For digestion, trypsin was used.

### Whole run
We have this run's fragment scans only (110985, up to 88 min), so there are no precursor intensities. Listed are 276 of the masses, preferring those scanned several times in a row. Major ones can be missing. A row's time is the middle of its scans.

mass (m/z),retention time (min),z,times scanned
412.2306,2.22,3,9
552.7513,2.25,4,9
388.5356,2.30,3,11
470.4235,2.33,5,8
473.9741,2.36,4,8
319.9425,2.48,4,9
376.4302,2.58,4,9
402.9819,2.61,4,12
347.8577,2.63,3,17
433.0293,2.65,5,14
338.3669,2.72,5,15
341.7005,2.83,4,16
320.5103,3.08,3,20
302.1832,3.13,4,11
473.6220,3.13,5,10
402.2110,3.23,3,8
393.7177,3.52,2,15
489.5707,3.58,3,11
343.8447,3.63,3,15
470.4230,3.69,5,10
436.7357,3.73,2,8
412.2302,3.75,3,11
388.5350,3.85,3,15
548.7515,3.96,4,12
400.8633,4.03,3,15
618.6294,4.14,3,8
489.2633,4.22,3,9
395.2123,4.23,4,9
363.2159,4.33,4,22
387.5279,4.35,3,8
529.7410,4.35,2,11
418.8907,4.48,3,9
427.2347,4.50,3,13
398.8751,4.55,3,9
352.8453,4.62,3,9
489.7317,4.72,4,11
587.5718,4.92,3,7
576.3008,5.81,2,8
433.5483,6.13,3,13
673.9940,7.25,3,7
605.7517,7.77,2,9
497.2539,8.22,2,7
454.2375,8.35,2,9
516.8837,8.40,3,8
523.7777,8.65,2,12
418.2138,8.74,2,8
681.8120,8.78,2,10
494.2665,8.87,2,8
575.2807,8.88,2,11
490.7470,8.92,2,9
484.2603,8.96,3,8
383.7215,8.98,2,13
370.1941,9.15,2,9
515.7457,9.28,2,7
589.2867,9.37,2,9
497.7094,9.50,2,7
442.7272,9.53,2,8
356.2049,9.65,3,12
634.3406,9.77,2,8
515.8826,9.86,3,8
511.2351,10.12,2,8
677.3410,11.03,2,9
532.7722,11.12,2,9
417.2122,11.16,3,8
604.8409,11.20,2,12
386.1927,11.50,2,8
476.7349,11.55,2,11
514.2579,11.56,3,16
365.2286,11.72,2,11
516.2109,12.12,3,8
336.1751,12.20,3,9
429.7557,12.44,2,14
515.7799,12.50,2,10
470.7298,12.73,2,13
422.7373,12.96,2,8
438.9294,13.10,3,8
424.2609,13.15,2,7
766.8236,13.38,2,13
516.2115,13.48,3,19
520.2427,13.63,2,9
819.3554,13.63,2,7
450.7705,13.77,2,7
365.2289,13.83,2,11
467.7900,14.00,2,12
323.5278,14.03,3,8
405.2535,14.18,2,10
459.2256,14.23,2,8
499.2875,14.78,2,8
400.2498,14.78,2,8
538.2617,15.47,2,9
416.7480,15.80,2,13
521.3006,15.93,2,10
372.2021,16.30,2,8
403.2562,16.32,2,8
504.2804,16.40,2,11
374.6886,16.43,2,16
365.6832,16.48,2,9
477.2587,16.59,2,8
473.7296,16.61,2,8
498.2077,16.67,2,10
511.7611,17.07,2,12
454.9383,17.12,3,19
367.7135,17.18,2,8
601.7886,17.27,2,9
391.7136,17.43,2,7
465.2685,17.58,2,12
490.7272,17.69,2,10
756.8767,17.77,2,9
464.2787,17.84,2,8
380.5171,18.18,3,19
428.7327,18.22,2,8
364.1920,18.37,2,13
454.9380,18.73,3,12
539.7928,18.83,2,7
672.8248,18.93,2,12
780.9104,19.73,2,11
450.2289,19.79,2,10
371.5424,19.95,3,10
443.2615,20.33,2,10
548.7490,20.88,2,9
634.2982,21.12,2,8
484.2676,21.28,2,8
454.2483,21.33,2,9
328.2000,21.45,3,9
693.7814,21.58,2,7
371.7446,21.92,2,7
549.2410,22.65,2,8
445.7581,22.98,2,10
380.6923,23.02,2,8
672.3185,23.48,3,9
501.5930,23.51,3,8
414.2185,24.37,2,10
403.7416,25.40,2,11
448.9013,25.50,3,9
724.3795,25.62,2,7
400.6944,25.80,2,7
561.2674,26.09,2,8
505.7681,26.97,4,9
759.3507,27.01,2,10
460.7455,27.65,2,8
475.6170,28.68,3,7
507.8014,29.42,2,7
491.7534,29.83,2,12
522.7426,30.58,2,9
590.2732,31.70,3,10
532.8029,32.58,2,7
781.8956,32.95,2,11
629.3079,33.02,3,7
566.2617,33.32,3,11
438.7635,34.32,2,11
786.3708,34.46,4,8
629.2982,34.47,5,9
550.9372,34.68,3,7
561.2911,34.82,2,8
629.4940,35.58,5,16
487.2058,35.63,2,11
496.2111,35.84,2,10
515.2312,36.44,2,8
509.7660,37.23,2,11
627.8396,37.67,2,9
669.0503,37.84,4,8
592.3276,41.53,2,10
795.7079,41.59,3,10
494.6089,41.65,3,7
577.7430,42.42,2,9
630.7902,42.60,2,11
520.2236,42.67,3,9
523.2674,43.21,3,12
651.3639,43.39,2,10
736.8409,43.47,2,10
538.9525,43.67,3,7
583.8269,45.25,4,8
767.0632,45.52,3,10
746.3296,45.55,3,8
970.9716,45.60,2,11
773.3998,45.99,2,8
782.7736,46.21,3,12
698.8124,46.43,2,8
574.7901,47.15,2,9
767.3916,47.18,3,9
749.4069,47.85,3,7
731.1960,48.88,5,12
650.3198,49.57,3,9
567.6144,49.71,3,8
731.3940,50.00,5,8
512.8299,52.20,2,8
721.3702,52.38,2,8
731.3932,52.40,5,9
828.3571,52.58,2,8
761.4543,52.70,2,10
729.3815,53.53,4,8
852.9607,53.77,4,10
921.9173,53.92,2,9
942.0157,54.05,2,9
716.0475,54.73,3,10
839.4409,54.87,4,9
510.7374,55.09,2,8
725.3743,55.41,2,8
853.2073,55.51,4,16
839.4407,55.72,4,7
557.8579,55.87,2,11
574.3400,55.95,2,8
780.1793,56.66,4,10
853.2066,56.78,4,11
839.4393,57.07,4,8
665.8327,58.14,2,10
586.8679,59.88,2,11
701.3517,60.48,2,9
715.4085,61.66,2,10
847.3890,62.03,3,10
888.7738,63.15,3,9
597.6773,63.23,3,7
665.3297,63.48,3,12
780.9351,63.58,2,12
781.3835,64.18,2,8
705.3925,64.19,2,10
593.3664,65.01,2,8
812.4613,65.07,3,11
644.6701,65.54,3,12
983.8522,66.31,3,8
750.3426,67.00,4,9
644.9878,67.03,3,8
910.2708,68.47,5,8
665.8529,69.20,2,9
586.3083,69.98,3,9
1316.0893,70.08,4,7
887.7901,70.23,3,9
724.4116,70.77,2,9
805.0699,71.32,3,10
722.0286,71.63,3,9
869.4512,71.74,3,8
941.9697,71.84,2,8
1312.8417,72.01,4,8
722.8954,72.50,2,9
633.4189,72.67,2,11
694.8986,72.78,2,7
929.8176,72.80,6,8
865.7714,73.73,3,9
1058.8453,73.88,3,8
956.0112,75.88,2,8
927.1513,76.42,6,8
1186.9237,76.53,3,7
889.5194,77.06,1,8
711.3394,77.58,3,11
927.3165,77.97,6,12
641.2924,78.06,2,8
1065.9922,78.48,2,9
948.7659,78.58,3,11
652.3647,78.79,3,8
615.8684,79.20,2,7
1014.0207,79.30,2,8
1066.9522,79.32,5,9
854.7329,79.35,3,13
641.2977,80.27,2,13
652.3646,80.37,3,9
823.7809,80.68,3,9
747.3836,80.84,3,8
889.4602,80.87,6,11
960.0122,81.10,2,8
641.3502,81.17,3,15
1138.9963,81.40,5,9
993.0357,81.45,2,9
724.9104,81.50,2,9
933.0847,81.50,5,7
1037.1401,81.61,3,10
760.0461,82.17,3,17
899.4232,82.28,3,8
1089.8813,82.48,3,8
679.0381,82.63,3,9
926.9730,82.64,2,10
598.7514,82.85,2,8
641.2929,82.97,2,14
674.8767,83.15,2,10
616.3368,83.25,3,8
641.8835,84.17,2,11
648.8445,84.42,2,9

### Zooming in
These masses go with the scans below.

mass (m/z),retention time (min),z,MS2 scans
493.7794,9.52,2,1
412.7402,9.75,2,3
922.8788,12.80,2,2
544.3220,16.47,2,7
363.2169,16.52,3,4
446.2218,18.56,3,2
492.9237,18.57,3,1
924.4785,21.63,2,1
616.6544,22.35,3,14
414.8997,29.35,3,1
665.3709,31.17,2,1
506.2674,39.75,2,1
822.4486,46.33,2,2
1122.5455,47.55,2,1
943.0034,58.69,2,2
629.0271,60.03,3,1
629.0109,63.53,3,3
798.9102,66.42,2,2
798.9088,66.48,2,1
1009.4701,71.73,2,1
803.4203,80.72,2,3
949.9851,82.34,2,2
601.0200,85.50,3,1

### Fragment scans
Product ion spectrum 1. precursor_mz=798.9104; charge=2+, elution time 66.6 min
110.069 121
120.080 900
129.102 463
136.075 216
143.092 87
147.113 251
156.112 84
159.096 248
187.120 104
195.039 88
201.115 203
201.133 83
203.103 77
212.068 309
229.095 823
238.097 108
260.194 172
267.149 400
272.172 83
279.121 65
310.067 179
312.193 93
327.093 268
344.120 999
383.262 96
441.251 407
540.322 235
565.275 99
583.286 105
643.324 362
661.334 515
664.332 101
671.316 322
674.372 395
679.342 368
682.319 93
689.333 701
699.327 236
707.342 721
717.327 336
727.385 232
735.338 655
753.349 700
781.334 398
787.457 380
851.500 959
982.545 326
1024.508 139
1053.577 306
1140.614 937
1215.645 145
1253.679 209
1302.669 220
Peptide: NNDISAMPTLVFFK - very strong, 99%
Annotated peaks: 120.080 is imm(F) | 129.102 is y1-H2O | 147.113 is y1 | 212.068 is b2-NH3 | 229.095 is b2 | 312.193 is internal PTL | 327.093 is b3-NH3 | 344.120 is b3 | 441.251 is y3 | 540.322 is y4 | 851.500 is y7 | 982.545 is y8 | 1053.577 is y9 | 1140.614 is y10 | 1253.679 is y11

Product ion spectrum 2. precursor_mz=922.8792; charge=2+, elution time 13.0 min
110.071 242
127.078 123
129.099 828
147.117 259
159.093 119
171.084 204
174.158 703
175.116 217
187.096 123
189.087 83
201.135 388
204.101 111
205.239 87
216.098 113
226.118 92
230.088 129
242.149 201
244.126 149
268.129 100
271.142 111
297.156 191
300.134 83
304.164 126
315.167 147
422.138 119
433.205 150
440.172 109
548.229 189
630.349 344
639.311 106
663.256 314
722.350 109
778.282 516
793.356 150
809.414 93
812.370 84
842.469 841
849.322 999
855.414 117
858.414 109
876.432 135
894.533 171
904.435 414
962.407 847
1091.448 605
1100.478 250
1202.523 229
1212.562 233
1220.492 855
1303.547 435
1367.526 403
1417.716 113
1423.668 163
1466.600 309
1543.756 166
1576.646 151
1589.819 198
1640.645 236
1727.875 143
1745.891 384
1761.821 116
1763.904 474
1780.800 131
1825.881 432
Peptide: VSQYM(ox)EELADDDEER - very strong, 99%
Annotated peaks: 175.116 is y1 | 297.156 is b3-H2O | 304.164 is y2 | 315.167 is b3 | 433.205 is y3 | 548.229 is y4 | 663.256 is y5 | 778.282 is y6 | 849.322 is y7 | 962.407 is y8 | 1091.448 is y9 | 1220.492 is y10 | 1367.526 is y11 | 1466.600 is y12-CH4SO | 1640.645 is y13-H2O

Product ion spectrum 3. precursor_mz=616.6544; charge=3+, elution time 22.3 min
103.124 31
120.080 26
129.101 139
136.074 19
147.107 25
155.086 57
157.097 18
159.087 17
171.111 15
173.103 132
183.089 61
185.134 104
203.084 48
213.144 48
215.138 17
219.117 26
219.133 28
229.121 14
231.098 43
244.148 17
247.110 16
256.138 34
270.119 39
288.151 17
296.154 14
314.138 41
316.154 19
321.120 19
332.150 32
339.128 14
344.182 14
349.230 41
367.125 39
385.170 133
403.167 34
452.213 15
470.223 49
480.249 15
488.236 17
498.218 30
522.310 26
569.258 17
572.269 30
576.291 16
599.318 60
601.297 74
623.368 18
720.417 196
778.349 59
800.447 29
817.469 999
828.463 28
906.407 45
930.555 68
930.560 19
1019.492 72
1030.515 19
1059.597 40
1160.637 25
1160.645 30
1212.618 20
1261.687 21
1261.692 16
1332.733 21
Peptide: EASDIATTELPPTHPIR - very strong, 99%
Annotated peaks: 231.098 is internal TE | 344.182 is internal TEL | 498.218 is b5-H2O | 569.258 is b6-H2O | 623.368 is y5 | 720.417 is y6 | 800.447 is y7-NH3 | 817.469 is y7 | 930.555 is y8 | 1059.597 is y9 | 1160.645 is y10 | 1261.692 is y11 | 1332.733 is y12

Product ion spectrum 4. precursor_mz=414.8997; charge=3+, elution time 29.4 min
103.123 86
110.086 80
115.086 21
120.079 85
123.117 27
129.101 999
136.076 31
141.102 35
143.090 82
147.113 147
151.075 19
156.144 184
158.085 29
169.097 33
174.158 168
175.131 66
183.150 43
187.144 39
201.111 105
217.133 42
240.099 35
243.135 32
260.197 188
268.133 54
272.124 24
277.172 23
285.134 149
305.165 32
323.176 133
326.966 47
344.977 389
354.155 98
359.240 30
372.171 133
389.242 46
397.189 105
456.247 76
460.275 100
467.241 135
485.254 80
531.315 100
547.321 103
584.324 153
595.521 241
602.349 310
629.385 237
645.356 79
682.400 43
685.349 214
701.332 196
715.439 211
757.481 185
Peptide: FHSLINAAELK - very strong, 99%
Annotated peaks: 120.079 is imm(F) | 129.101 is y1-H2O | 147.113 is y1 | 260.197 is y2 | 272.124 is internal AAE | 285.134 is b2 | 323.176 is y6(2+) | 354.155 is b3-H2O | 372.171 is b3 | 389.242 is y3 | 460.275 is y4 | 467.241 is b4-H2O | 485.254 is b4 | 531.315 is y5 | 645.356 is y6

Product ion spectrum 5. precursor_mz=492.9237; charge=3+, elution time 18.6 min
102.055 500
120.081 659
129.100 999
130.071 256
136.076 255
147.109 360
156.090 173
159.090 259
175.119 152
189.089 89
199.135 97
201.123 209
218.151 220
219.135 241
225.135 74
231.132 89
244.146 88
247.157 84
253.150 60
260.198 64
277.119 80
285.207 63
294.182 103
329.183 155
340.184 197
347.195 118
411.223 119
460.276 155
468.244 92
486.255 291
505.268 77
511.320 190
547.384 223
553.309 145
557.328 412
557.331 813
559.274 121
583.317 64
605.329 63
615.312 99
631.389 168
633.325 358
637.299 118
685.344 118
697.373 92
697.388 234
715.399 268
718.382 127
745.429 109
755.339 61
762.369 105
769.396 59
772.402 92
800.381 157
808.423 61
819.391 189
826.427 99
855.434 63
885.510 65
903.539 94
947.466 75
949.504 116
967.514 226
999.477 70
Peptide: KEVEFEGTPLEAK - very strong, 99%
Annotated peaks: 102.055 is imm(E) | 120.081 is imm(F) | 201.123 is y2-NH3 | 218.151 is y2 | 329.183 is y3-H2O | 340.184 is b3-NH3 | 347.195 is y3 | 411.223 is internal PLEA | 460.276 is y4 | 468.244 is b4-H2O | 486.255 is b4 | 557.331 is y5 | 605.329 is a5 | 615.312 is b5-H2O | 633.325 is b5 | 697.388 is y7-H2O | 715.399 is y7 | 762.369 is b6 | 819.391 is b7 | 826.427 is y8-H2O | 999.477 is b9-H2O

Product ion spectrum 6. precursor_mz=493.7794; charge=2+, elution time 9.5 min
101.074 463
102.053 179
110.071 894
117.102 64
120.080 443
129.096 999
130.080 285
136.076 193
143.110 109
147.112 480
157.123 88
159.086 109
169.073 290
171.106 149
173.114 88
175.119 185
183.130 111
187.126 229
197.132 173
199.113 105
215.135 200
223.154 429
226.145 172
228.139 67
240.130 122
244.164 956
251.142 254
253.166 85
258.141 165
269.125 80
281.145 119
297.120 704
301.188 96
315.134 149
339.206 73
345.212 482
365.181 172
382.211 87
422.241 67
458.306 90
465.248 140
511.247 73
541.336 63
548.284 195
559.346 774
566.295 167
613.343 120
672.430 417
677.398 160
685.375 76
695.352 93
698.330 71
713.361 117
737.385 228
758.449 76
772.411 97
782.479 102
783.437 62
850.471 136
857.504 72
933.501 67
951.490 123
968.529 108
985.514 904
Peptide: EGQITITPK - very strong, 99%
Annotated peaks: 102.053 is a1 | 147.112 is y1 | 244.164 is y2 | 297.120 is b3-H2O | 315.134 is b3 | 345.212 is y3 | 458.306 is y4 | 511.247 is b5-H2O | 541.336 is y5-H2O | 559.346 is y5 | 672.430 is y6 | 782.479 is y7-H2O | 857.504 is y8
Looks chimeric with: HIDVTFQK, charge 2, m/z 494.27; its peaks: 422.241 is y3 | 465.248 is b4 | 566.295 is b5 | 713.361 is b6 | 737.385 is y6 | 850.471 is y7

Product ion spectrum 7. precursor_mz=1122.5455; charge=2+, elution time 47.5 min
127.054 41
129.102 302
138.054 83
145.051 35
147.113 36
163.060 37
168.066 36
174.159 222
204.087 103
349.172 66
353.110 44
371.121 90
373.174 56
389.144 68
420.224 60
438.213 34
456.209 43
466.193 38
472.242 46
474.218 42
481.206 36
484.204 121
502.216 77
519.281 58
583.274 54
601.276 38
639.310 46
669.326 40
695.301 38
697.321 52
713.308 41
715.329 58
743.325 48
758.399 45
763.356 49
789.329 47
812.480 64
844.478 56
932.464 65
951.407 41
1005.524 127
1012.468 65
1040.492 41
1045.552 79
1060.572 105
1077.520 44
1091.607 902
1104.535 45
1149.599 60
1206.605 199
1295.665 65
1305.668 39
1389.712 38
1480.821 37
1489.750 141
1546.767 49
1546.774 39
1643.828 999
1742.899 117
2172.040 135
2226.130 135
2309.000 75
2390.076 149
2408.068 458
Peptide: EDGSIVPGPSVGGSPEFIAVSDK - strong, 90%
Annotated peaks: 129.102 is y1-H2O | 147.113 is y1 | 349.172 is y3 | 371.121 is b4-H2O | 373.174 is internal DGSI | 474.218 is a5 | 484.204 is b5-H2O | 502.216 is b5 | 519.281 is y5 | 583.274 is b6-H2O | 601.276 is b6 | 1005.524 is y9 | 1077.520 is b12-H2O | 1206.605 is y12 | 1305.668 is y13 | 1489.750 is y15 | 1546.774 is y16 | 1643.828 is y17 | 1742.899 is y18

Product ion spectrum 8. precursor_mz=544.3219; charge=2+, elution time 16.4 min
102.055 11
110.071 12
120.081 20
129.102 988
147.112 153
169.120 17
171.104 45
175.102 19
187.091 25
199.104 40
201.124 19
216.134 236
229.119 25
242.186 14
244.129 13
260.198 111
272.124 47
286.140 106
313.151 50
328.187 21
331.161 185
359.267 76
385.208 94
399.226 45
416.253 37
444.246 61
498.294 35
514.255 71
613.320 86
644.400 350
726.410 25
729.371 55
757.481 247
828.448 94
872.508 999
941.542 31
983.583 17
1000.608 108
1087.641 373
Peptide: SKDIVGEVIK - very strong, 99%
Annotated peaks: 102.055 is imm(E) | 129.102 is y1-H2O | 147.112 is y1 | 199.104 is b2-NH3 | 201.124 is internal DI-CO | 216.134 is b2 | 229.119 is internal DI | 242.186 is y2-H2O | 244.129 is internal KD | 260.198 is y2 | 286.140 is internal VGE | 313.151 is b3-H2O | 328.187 is internal DIV | 331.161 is b3 | 359.267 is y3 | 385.208 is internal DIVG | 399.226 is internal IVGE | 416.253 is a4 | 444.246 is b4 | 644.400 is y6 | 729.371 is b7 | 757.481 is y7 | 828.448 is b8 | 872.508 is y8 | 941.542 is b9 | 983.583 is y9-NH3 | 1000.608 is y9 | 1087.641 is parent

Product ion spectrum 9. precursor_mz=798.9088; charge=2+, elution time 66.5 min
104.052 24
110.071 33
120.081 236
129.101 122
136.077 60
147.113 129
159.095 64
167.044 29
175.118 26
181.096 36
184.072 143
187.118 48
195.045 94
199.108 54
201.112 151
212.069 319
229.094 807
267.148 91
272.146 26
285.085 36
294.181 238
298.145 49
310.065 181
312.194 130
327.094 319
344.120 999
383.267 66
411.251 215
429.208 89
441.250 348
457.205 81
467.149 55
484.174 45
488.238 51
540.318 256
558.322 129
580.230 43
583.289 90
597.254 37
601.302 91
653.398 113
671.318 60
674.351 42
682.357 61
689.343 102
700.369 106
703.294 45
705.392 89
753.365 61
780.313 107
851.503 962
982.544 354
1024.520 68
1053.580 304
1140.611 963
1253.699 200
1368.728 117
The same precursor as scan 1 and at about the same time. Shared peaks include that scan's y1, y3, y4, y7, y8, y9, y10 and y11.
Peptide: NNDISAMPTLVFFK - very strong, 99%
Annotated peaks: 104.052 is imm(M) | 120.081 is imm(F) | 129.101 is y1-H2O | 147.113 is y1 | 181.096 is internal PT-H2O | 199.108 is internal PT | 212.069 is b2-NH3 | 229.094 is b2 | 294.181 is y2 | 312.194 is internal PTL | 327.094 is b3-NH3 | 344.120 is b3 | 429.208 is a4 | 441.250 is y3 | 457.205 is b4 | 540.318 is y4 | 653.398 is y5 | 851.503 is y7 | 982.544 is y8 | 1053.580 is y9 | 1140.611 is y10 | 1253.699 is y11 | 1368.728 is y12

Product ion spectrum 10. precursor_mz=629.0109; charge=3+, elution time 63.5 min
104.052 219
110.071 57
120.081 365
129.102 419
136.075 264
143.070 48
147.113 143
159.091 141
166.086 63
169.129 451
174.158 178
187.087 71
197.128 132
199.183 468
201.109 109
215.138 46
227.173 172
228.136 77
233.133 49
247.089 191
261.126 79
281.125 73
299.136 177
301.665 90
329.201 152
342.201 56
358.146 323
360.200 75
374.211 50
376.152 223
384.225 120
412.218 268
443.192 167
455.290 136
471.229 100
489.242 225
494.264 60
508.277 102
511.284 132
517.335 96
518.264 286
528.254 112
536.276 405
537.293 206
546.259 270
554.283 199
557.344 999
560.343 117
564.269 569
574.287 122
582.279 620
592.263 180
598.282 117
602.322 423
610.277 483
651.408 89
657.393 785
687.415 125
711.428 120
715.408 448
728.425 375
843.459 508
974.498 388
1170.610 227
Peptide: LIEVM(ox)LPVMDAPSNLVK - very strong, 99%
Annotated peaks: 104.052 is imm(M) | 129.102 is y1-H2O | 147.113 is y1 | 199.183 is a2 | 227.173 is b2 | 281.125 is internal PSN-H2O | 299.136 is internal PSN | 329.201 is y6(2+) | 342.201 is internal IEV | 358.146 is internal EVM(ox)-H2O | 376.152 is internal EVM(ox) | 412.218 is internal PSNL | 455.290 is b4 | 489.242 is internal IEVM(ox) | 511.284 is internal PSNLV | 537.293 is y10(2+) | 560.343 is y5 | 602.322 is b5 | 651.408 is b6-CH4SO | 657.393 is y6 | 687.415 is a6 | 715.408 is b6 | 728.425 is y7 | 843.459 is y8 | 974.498 is y9 | 1170.610 is y11

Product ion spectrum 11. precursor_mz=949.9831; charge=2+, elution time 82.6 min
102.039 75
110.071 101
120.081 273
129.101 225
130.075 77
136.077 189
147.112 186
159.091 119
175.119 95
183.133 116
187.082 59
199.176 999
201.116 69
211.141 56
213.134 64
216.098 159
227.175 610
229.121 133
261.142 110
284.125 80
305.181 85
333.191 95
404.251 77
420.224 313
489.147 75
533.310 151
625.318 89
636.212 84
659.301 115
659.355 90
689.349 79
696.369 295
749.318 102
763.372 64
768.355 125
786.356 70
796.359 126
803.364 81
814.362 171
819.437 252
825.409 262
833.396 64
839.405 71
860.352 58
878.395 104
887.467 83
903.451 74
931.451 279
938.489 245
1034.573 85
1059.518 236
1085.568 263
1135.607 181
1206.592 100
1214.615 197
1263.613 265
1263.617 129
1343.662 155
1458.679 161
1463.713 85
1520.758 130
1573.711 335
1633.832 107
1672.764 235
Peptide: LIVDDEEFLEYLSWK - strong, 90%
Annotated peaks: 120.081 is imm(F) | 129.101 is y1-H2O | 136.077 is imm(Y) | 147.112 is y1 | 159.091 is imm(W) | 227.175 is b2 | 333.191 is y2 | 420.224 is y3 | 489.147 is internal DDEE | 533.310 is y4 | 696.369 is y5 | 796.359 is b7-H2O | 825.409 is y6 | 938.489 is y7 | 1085.568 is y8 | 1214.615 is y9 | 1343.662 is y10 | 1458.679 is y11 | 1573.711 is y12 | 1672.764 is y13

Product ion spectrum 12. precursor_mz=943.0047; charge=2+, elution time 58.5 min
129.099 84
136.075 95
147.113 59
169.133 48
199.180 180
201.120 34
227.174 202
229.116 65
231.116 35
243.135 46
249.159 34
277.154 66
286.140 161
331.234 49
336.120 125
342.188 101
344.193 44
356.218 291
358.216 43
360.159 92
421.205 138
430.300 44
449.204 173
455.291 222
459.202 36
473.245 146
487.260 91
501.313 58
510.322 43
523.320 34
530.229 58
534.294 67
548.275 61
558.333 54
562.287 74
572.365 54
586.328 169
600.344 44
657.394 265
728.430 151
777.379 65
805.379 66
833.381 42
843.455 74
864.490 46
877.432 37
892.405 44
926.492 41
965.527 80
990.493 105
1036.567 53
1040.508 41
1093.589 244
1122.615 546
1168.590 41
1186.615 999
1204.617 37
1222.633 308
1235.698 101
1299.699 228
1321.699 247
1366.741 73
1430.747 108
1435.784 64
Same neutral mass as scan 10, in a different charge state, but 5 min earlier. A modification may sit on another residue here, which would move the fragments between the two sites. Shared peaks include that scan's b2, b4, y1, y6, y7 and y8.
Peptide: LIEVMLPVM(ox)DAPSNLVK - strong, 90%
Annotated peaks: 147.113 is y1 | 199.180 is a2 | 227.174 is b2 | 231.116 is internal VM | 243.135 is internal IE | 342.188 is internal MLP | 356.218 is b3 | 360.159 is internal EVM | 455.291 is b4 | 473.245 is internal IEVM | 530.229 is internal PVM(ox)DA | 558.333 is a5 | 586.328 is b5 | 657.394 is y6 | 728.430 is y7 | 843.455 is y8 | 926.492 is y9-CH4SO | 990.493 is y9 | 1122.615 is y11-CH4SO | 1186.615 is y11 | 1235.698 is y12-CH4SO | 1299.699 is y12 | 1366.741 is y13-CH4SO | 1430.747 is y13

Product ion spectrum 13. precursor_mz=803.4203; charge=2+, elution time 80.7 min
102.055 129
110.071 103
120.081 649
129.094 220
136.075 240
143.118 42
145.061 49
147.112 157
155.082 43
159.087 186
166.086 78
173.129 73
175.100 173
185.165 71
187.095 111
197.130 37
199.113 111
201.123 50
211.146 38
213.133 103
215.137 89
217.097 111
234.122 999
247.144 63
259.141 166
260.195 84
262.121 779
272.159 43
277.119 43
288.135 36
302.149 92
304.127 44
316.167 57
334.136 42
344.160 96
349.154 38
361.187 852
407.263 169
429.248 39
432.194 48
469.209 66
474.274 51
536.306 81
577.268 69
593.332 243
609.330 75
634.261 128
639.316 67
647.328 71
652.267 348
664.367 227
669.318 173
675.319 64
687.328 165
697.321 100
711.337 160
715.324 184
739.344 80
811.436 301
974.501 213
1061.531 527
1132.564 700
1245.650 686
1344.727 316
Peptide: NFVLASYFAGEFLK - very strong, 99%
Annotated peaks: 102.055 is imm(E) | 120.081 is imm(F) | 136.075 is imm(Y) | 147.112 is y1 | 234.122 is a2 | 247.144 is internal FV | 260.195 is y2 | 262.121 is b2 | 272.159 is internal LAS | 277.119 is internal EF | 344.160 is b3-NH3 | 361.187 is b3 | 407.263 is y3 | 469.209 is internal ASYF | 474.274 is b4 | 536.306 is y4 | 593.332 is y5 | 647.328 is y6-NH3 | 664.367 is y6 | 811.436 is y7 | 974.501 is y8 | 1061.531 is y9 | 1132.564 is y10 | 1245.650 is y11 | 1344.727 is y12

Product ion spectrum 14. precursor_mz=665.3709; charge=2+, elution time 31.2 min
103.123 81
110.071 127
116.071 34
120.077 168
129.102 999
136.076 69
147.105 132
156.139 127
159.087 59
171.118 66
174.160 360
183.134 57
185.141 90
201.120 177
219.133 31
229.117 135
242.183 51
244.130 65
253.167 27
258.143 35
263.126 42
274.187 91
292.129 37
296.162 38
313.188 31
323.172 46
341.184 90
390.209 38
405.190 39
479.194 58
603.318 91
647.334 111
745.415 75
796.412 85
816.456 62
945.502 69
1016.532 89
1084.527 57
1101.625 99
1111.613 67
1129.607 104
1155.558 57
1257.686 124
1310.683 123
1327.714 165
Peptide: QALAEASVIGDVR selected as M+1 - moderate, 75%
Annotated peaks: 274.187 is y2 | 296.162 is b3-NH3 | 313.188 is b3 | 745.415 is y7 | 816.456 is y8 | 945.502 is y9 | 1016.532 is y10 | 1111.613 is y11-H2O | 1129.607 is y11

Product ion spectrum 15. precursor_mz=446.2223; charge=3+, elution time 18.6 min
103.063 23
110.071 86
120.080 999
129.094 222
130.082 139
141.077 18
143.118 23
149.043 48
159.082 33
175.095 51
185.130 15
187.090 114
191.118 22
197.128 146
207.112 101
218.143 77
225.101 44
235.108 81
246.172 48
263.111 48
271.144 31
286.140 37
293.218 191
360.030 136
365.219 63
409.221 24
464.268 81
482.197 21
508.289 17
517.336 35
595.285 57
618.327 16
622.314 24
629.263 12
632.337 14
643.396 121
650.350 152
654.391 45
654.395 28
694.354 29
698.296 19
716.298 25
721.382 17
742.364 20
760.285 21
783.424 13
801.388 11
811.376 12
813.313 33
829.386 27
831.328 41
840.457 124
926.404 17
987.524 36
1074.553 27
Peptide: FDSFGEHSALVK - very strong, 99%
Annotated peaks: 110.071 is imm(H) | 120.080 is imm(F) | 235.108 is a2 | 409.221 is internal HSAL | 517.336 is y5 | 595.285 is y11(2+) | 654.395 is y6 | 783.424 is y7 | 840.457 is y8 | 987.524 is y9 | 1074.553 is y10

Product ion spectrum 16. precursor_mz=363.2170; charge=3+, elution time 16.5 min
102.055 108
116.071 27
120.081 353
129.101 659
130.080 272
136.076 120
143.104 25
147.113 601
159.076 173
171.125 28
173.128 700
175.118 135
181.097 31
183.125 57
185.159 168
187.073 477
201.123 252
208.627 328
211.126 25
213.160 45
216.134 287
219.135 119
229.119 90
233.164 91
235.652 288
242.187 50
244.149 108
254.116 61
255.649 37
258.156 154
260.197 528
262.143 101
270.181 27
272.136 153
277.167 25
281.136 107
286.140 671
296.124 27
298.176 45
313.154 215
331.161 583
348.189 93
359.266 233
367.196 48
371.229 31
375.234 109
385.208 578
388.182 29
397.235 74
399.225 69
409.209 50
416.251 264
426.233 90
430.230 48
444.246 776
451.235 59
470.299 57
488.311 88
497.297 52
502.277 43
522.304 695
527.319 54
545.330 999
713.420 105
Same neutral mass as scan 8, in a different charge state and at about the same time. Recurring here: scan 8's b2, b3, b4, y1, y2 and y3.
Peptide: SKDIVGEVIK - very strong, 99%
Annotated peaks: 102.055 is imm(E) | 129.101 is y1-H2O | 147.113 is y1 | 216.134 is b2 | 235.652 is y4-H2O(2+) | 242.187 is y2-H2O | 260.197 is y2 | 270.181 is internal IVG | 286.140 is internal VGE | 313.154 is b3-H2O | 331.161 is b3 | 359.266 is y3 | 385.208 is internal DIVG | 399.225 is internal IVGE | 416.251 is a4 | 426.233 is b4-H2O | 444.246 is b4 | 470.299 is y4-H2O | 488.311 is y4 | 527.319 is y5-H2O | 545.330 is y5

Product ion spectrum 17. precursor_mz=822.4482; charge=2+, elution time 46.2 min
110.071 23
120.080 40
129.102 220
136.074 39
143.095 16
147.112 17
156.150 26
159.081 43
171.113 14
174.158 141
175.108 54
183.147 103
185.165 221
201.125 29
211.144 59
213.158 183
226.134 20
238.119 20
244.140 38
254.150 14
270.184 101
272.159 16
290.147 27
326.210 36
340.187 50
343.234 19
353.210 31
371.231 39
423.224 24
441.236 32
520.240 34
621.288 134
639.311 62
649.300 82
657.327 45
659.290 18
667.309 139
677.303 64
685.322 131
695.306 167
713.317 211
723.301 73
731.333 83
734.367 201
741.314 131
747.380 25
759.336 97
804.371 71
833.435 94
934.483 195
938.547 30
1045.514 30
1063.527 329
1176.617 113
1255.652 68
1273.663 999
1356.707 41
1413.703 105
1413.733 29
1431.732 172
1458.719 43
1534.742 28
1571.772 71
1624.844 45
Peptide: VLGTPIETVITTEDR - very strong, 99%
Annotated peaks: 171.113 is internal LG | 183.147 is internal PI-CO | 185.165 is a2 | 201.125 is internal TV | 211.144 is internal PI | 213.158 is b2 | 254.150 is internal LGT-H2O | 270.184 is b3 | 272.159 is internal LGT | 290.147 is y2 | 340.187 is internal PIE | 343.234 is a4 | 371.231 is b4 | 441.236 is internal TPIE | 520.240 is y4 | 621.288 is y5 | 734.367 is y6 | 833.435 is y7 | 934.483 is y8 | 1045.514 is y9-H2O | 1063.527 is y9 | 1176.617 is y10 | 1255.652 is y11-H2O | 1273.663 is y11 | 1356.707 is y12-H2O | 1413.733 is y13-H2O | 1431.732 is y13

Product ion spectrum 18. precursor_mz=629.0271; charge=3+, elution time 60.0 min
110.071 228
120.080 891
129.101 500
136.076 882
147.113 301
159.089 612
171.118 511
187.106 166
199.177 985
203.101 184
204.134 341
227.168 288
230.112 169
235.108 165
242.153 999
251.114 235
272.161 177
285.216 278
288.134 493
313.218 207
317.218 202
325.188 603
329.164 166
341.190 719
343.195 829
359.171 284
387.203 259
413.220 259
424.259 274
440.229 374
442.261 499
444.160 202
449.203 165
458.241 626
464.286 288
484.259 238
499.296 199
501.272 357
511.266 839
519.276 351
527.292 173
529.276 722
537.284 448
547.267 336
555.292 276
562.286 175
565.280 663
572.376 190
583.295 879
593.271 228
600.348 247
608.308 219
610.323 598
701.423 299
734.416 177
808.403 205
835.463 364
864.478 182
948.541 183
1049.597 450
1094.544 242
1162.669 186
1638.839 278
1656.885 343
Peptide: IIELDHLTITGNVFLGK selected as M+2 - very strong, 99%
Annotated peaks: 110.071 is imm(H) | 120.080 is imm(F) | 129.101 is y1-H2O | 147.113 is y1 | 187.106 is y2-NH3 | 199.177 is a2 | 204.134 is y2 | 272.161 is internal ITG | 317.218 is y3 | 464.286 is y4 | 734.416 is y7 | 835.463 is y8 | 948.541 is y9 | 1049.597 is y10 | 1162.669 is y11 | 1656.885 is y15

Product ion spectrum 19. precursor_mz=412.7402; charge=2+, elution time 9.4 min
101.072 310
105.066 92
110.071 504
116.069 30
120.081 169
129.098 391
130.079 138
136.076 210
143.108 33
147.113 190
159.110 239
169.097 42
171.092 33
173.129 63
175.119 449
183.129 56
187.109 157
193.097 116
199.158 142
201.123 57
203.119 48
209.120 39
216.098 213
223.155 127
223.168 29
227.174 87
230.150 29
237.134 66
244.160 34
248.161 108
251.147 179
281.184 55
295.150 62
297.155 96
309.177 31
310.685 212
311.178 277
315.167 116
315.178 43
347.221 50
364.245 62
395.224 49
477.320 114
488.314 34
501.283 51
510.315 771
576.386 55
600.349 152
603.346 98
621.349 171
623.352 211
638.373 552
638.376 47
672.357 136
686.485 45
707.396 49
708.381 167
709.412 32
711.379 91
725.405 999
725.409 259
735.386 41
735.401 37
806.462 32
Peptide: VSQVVHR - strong, 95%
Annotated peaks: 101.072 is imm(Q) | 110.071 is imm(H) | 159.110 is a2 | 169.097 is b2-H2O | 175.119 is y1 | 187.109 is b2 | 216.098 is internal SQ | 237.134 is internal VH | 295.150 is y2-NH3 | 297.155 is b3-H2O | 311.178 is y5-NH3(2+) | 315.167 is b3 | 510.315 is y4 | 621.349 is y5-NH3 | 638.373 is y5 | 707.396 is y6-H2O | 708.381 is y6-NH3 | 725.405 is y6

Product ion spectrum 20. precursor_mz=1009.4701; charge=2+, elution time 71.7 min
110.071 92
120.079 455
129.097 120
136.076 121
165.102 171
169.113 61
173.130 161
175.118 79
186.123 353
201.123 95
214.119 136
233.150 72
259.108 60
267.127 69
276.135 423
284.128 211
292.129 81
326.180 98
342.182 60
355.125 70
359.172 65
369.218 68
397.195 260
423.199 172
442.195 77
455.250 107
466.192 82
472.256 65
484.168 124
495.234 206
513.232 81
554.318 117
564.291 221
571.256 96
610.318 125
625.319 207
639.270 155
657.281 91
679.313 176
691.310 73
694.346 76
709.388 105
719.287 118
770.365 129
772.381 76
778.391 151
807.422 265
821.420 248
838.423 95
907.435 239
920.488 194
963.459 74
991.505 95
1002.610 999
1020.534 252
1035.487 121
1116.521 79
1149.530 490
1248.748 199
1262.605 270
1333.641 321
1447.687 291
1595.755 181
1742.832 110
Peptide: FQFFDAINQEVDQFNR - very strong, 99%
Annotated peaks: 120.079 is imm(F) | 175.118 is y1 | 259.108 is b2-NH3 | 276.135 is b2 | 423.199 is b3 | 564.291 is y4 | 679.313 is y5 | 778.391 is y6 | 907.435 is y7 | 1035.487 is y8 | 1149.530 is y9 | 1262.605 is y10 | 1333.641 is y11 | 1595.755 is y13 | 1742.832 is y14

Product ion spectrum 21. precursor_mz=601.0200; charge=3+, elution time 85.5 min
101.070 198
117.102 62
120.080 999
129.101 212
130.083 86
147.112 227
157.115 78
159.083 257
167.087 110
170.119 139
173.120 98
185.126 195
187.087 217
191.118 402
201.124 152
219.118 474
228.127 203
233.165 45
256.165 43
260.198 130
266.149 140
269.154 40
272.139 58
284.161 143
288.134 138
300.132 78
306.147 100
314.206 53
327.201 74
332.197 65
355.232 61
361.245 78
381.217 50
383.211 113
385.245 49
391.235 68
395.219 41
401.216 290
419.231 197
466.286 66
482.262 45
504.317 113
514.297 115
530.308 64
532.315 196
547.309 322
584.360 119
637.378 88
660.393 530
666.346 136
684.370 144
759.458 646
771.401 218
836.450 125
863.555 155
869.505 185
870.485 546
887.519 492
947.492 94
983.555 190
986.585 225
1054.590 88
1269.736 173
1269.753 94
Peptide: FASLIPSVVQVLDATIK - very strong, 99%
Annotated peaks: 101.070 is imm(Q) | 120.080 is imm(F) | 129.101 is y1-H2O | 147.112 is y1 | 191.118 is a2 | 201.124 is internal SL | 260.198 is y2 | 266.149 is internal PSV-H2O | 284.161 is internal PSV | 288.134 is b3-H2O | 306.147 is b3 | 314.206 is internal SLI | 327.201 is internal VVQ | 361.245 is y3 | 385.245 is internal ASLI | 391.235 is a4 | 401.216 is b4-H2O | 419.231 is b4 | 504.317 is a5 | 514.297 is b5-H2O | 532.315 is b5 | 547.309 is y5 | 660.393 is y6 | 759.458 is y7 | 869.505 is y8-H2O | 870.485 is y8-NH3 | 887.519 is y8 | 986.585 is y9 | 1269.736 is y12

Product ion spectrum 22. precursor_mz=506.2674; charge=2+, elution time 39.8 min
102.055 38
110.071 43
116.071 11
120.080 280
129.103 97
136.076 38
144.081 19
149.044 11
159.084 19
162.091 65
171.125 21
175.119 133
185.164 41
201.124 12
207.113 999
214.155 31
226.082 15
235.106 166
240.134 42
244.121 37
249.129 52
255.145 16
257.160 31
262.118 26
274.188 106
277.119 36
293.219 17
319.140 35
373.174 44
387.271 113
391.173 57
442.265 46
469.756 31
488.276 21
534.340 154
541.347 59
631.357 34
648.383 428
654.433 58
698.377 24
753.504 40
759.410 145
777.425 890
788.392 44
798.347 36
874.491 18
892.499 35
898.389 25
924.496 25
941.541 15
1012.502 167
Peptide: SFENFIVR - very strong, 99%
Annotated peaks: 102.055 is imm(E) | 120.080 is imm(F) | 175.119 is y1 | 207.113 is a2 | 235.106 is b2 | 257.160 is y2-NH3 | 262.118 is internal NF | 274.188 is y2 | 277.119 is internal FE | 387.271 is y3 | 534.340 is y4 | 631.357 is y5-NH3 | 648.383 is y5 | 759.410 is y6-H2O | 777.425 is y6 | 924.496 is y7

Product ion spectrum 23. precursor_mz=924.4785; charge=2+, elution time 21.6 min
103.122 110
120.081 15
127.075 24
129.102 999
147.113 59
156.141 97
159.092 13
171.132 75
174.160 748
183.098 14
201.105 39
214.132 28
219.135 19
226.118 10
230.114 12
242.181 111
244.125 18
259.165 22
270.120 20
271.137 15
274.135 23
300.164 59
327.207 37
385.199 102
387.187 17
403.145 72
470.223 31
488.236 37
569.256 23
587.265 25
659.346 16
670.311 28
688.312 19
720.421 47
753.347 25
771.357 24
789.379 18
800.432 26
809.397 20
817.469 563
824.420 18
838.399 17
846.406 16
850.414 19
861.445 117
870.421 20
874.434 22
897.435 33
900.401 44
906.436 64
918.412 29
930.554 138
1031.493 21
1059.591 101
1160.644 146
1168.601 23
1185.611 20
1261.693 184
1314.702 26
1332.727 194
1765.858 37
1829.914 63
Same neutral mass as scan 3, at another charge. The peaks in common include that scan's y6, y7, y8, y9, y10, y11 and y12.
Peptide: EASDIATTELPPTHPIR - very strong, 99%
Annotated peaks: 387.187 is internal ASDI | 403.145 is b4 | 569.256 is b6-H2O | 587.265 is b6 | 670.311 is b7-H2O | 688.312 is b7 | 720.421 is y6 | 771.357 is b8-H2O | 800.432 is y7-NH3 | 817.469 is y7 | 900.401 is b9-H2O | 918.412 is b9 | 930.554 is y8 | 1031.493 is b10 | 1059.591 is y9 | 1160.644 is y10 | 1261.693 is y11 | 1314.702 is y12-H2O | 1332.727 is y12

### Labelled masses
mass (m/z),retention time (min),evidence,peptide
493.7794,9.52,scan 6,EGQITITPK
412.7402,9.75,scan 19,VSQVVHR
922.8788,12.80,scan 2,VSQYM(ox)EELADDDEER
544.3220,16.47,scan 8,SKDIVGEVIK
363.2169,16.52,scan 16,SKDIVGEVIK
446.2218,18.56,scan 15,FDSFGEHSALVK
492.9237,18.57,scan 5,KEVEFEGTPLEAK
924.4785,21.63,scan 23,EASDIATTELPPTHPIR
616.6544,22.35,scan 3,EASDIATTELPPTHPIR
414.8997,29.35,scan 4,FHSLINAAELK
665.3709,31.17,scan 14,QALAEASVIGDVR selected as M+1 (uncertain)
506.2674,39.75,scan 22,SFENFIVR
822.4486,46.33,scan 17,VLGTPIETVITTEDR
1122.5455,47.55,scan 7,EDGSIVPGPSVGGSPEFIAVSDK
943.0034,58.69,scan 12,LIEVMLPVM(ox)DAPSNLVK
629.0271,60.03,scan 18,IIELDHLTITGNVFLGK selected as M+2
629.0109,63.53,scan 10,LIEVM(ox)LPVMDAPSNLVK
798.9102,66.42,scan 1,NNDISAMPTLVFFK
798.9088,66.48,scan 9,NNDISAMPTLVFFK
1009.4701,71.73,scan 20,FQFFDAINQEVDQFNR
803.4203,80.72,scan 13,NFVLASYFAGEFLK
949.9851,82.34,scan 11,LIVDDEEFLEYLSWK
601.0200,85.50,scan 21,FASLIPSVVQVLDATIK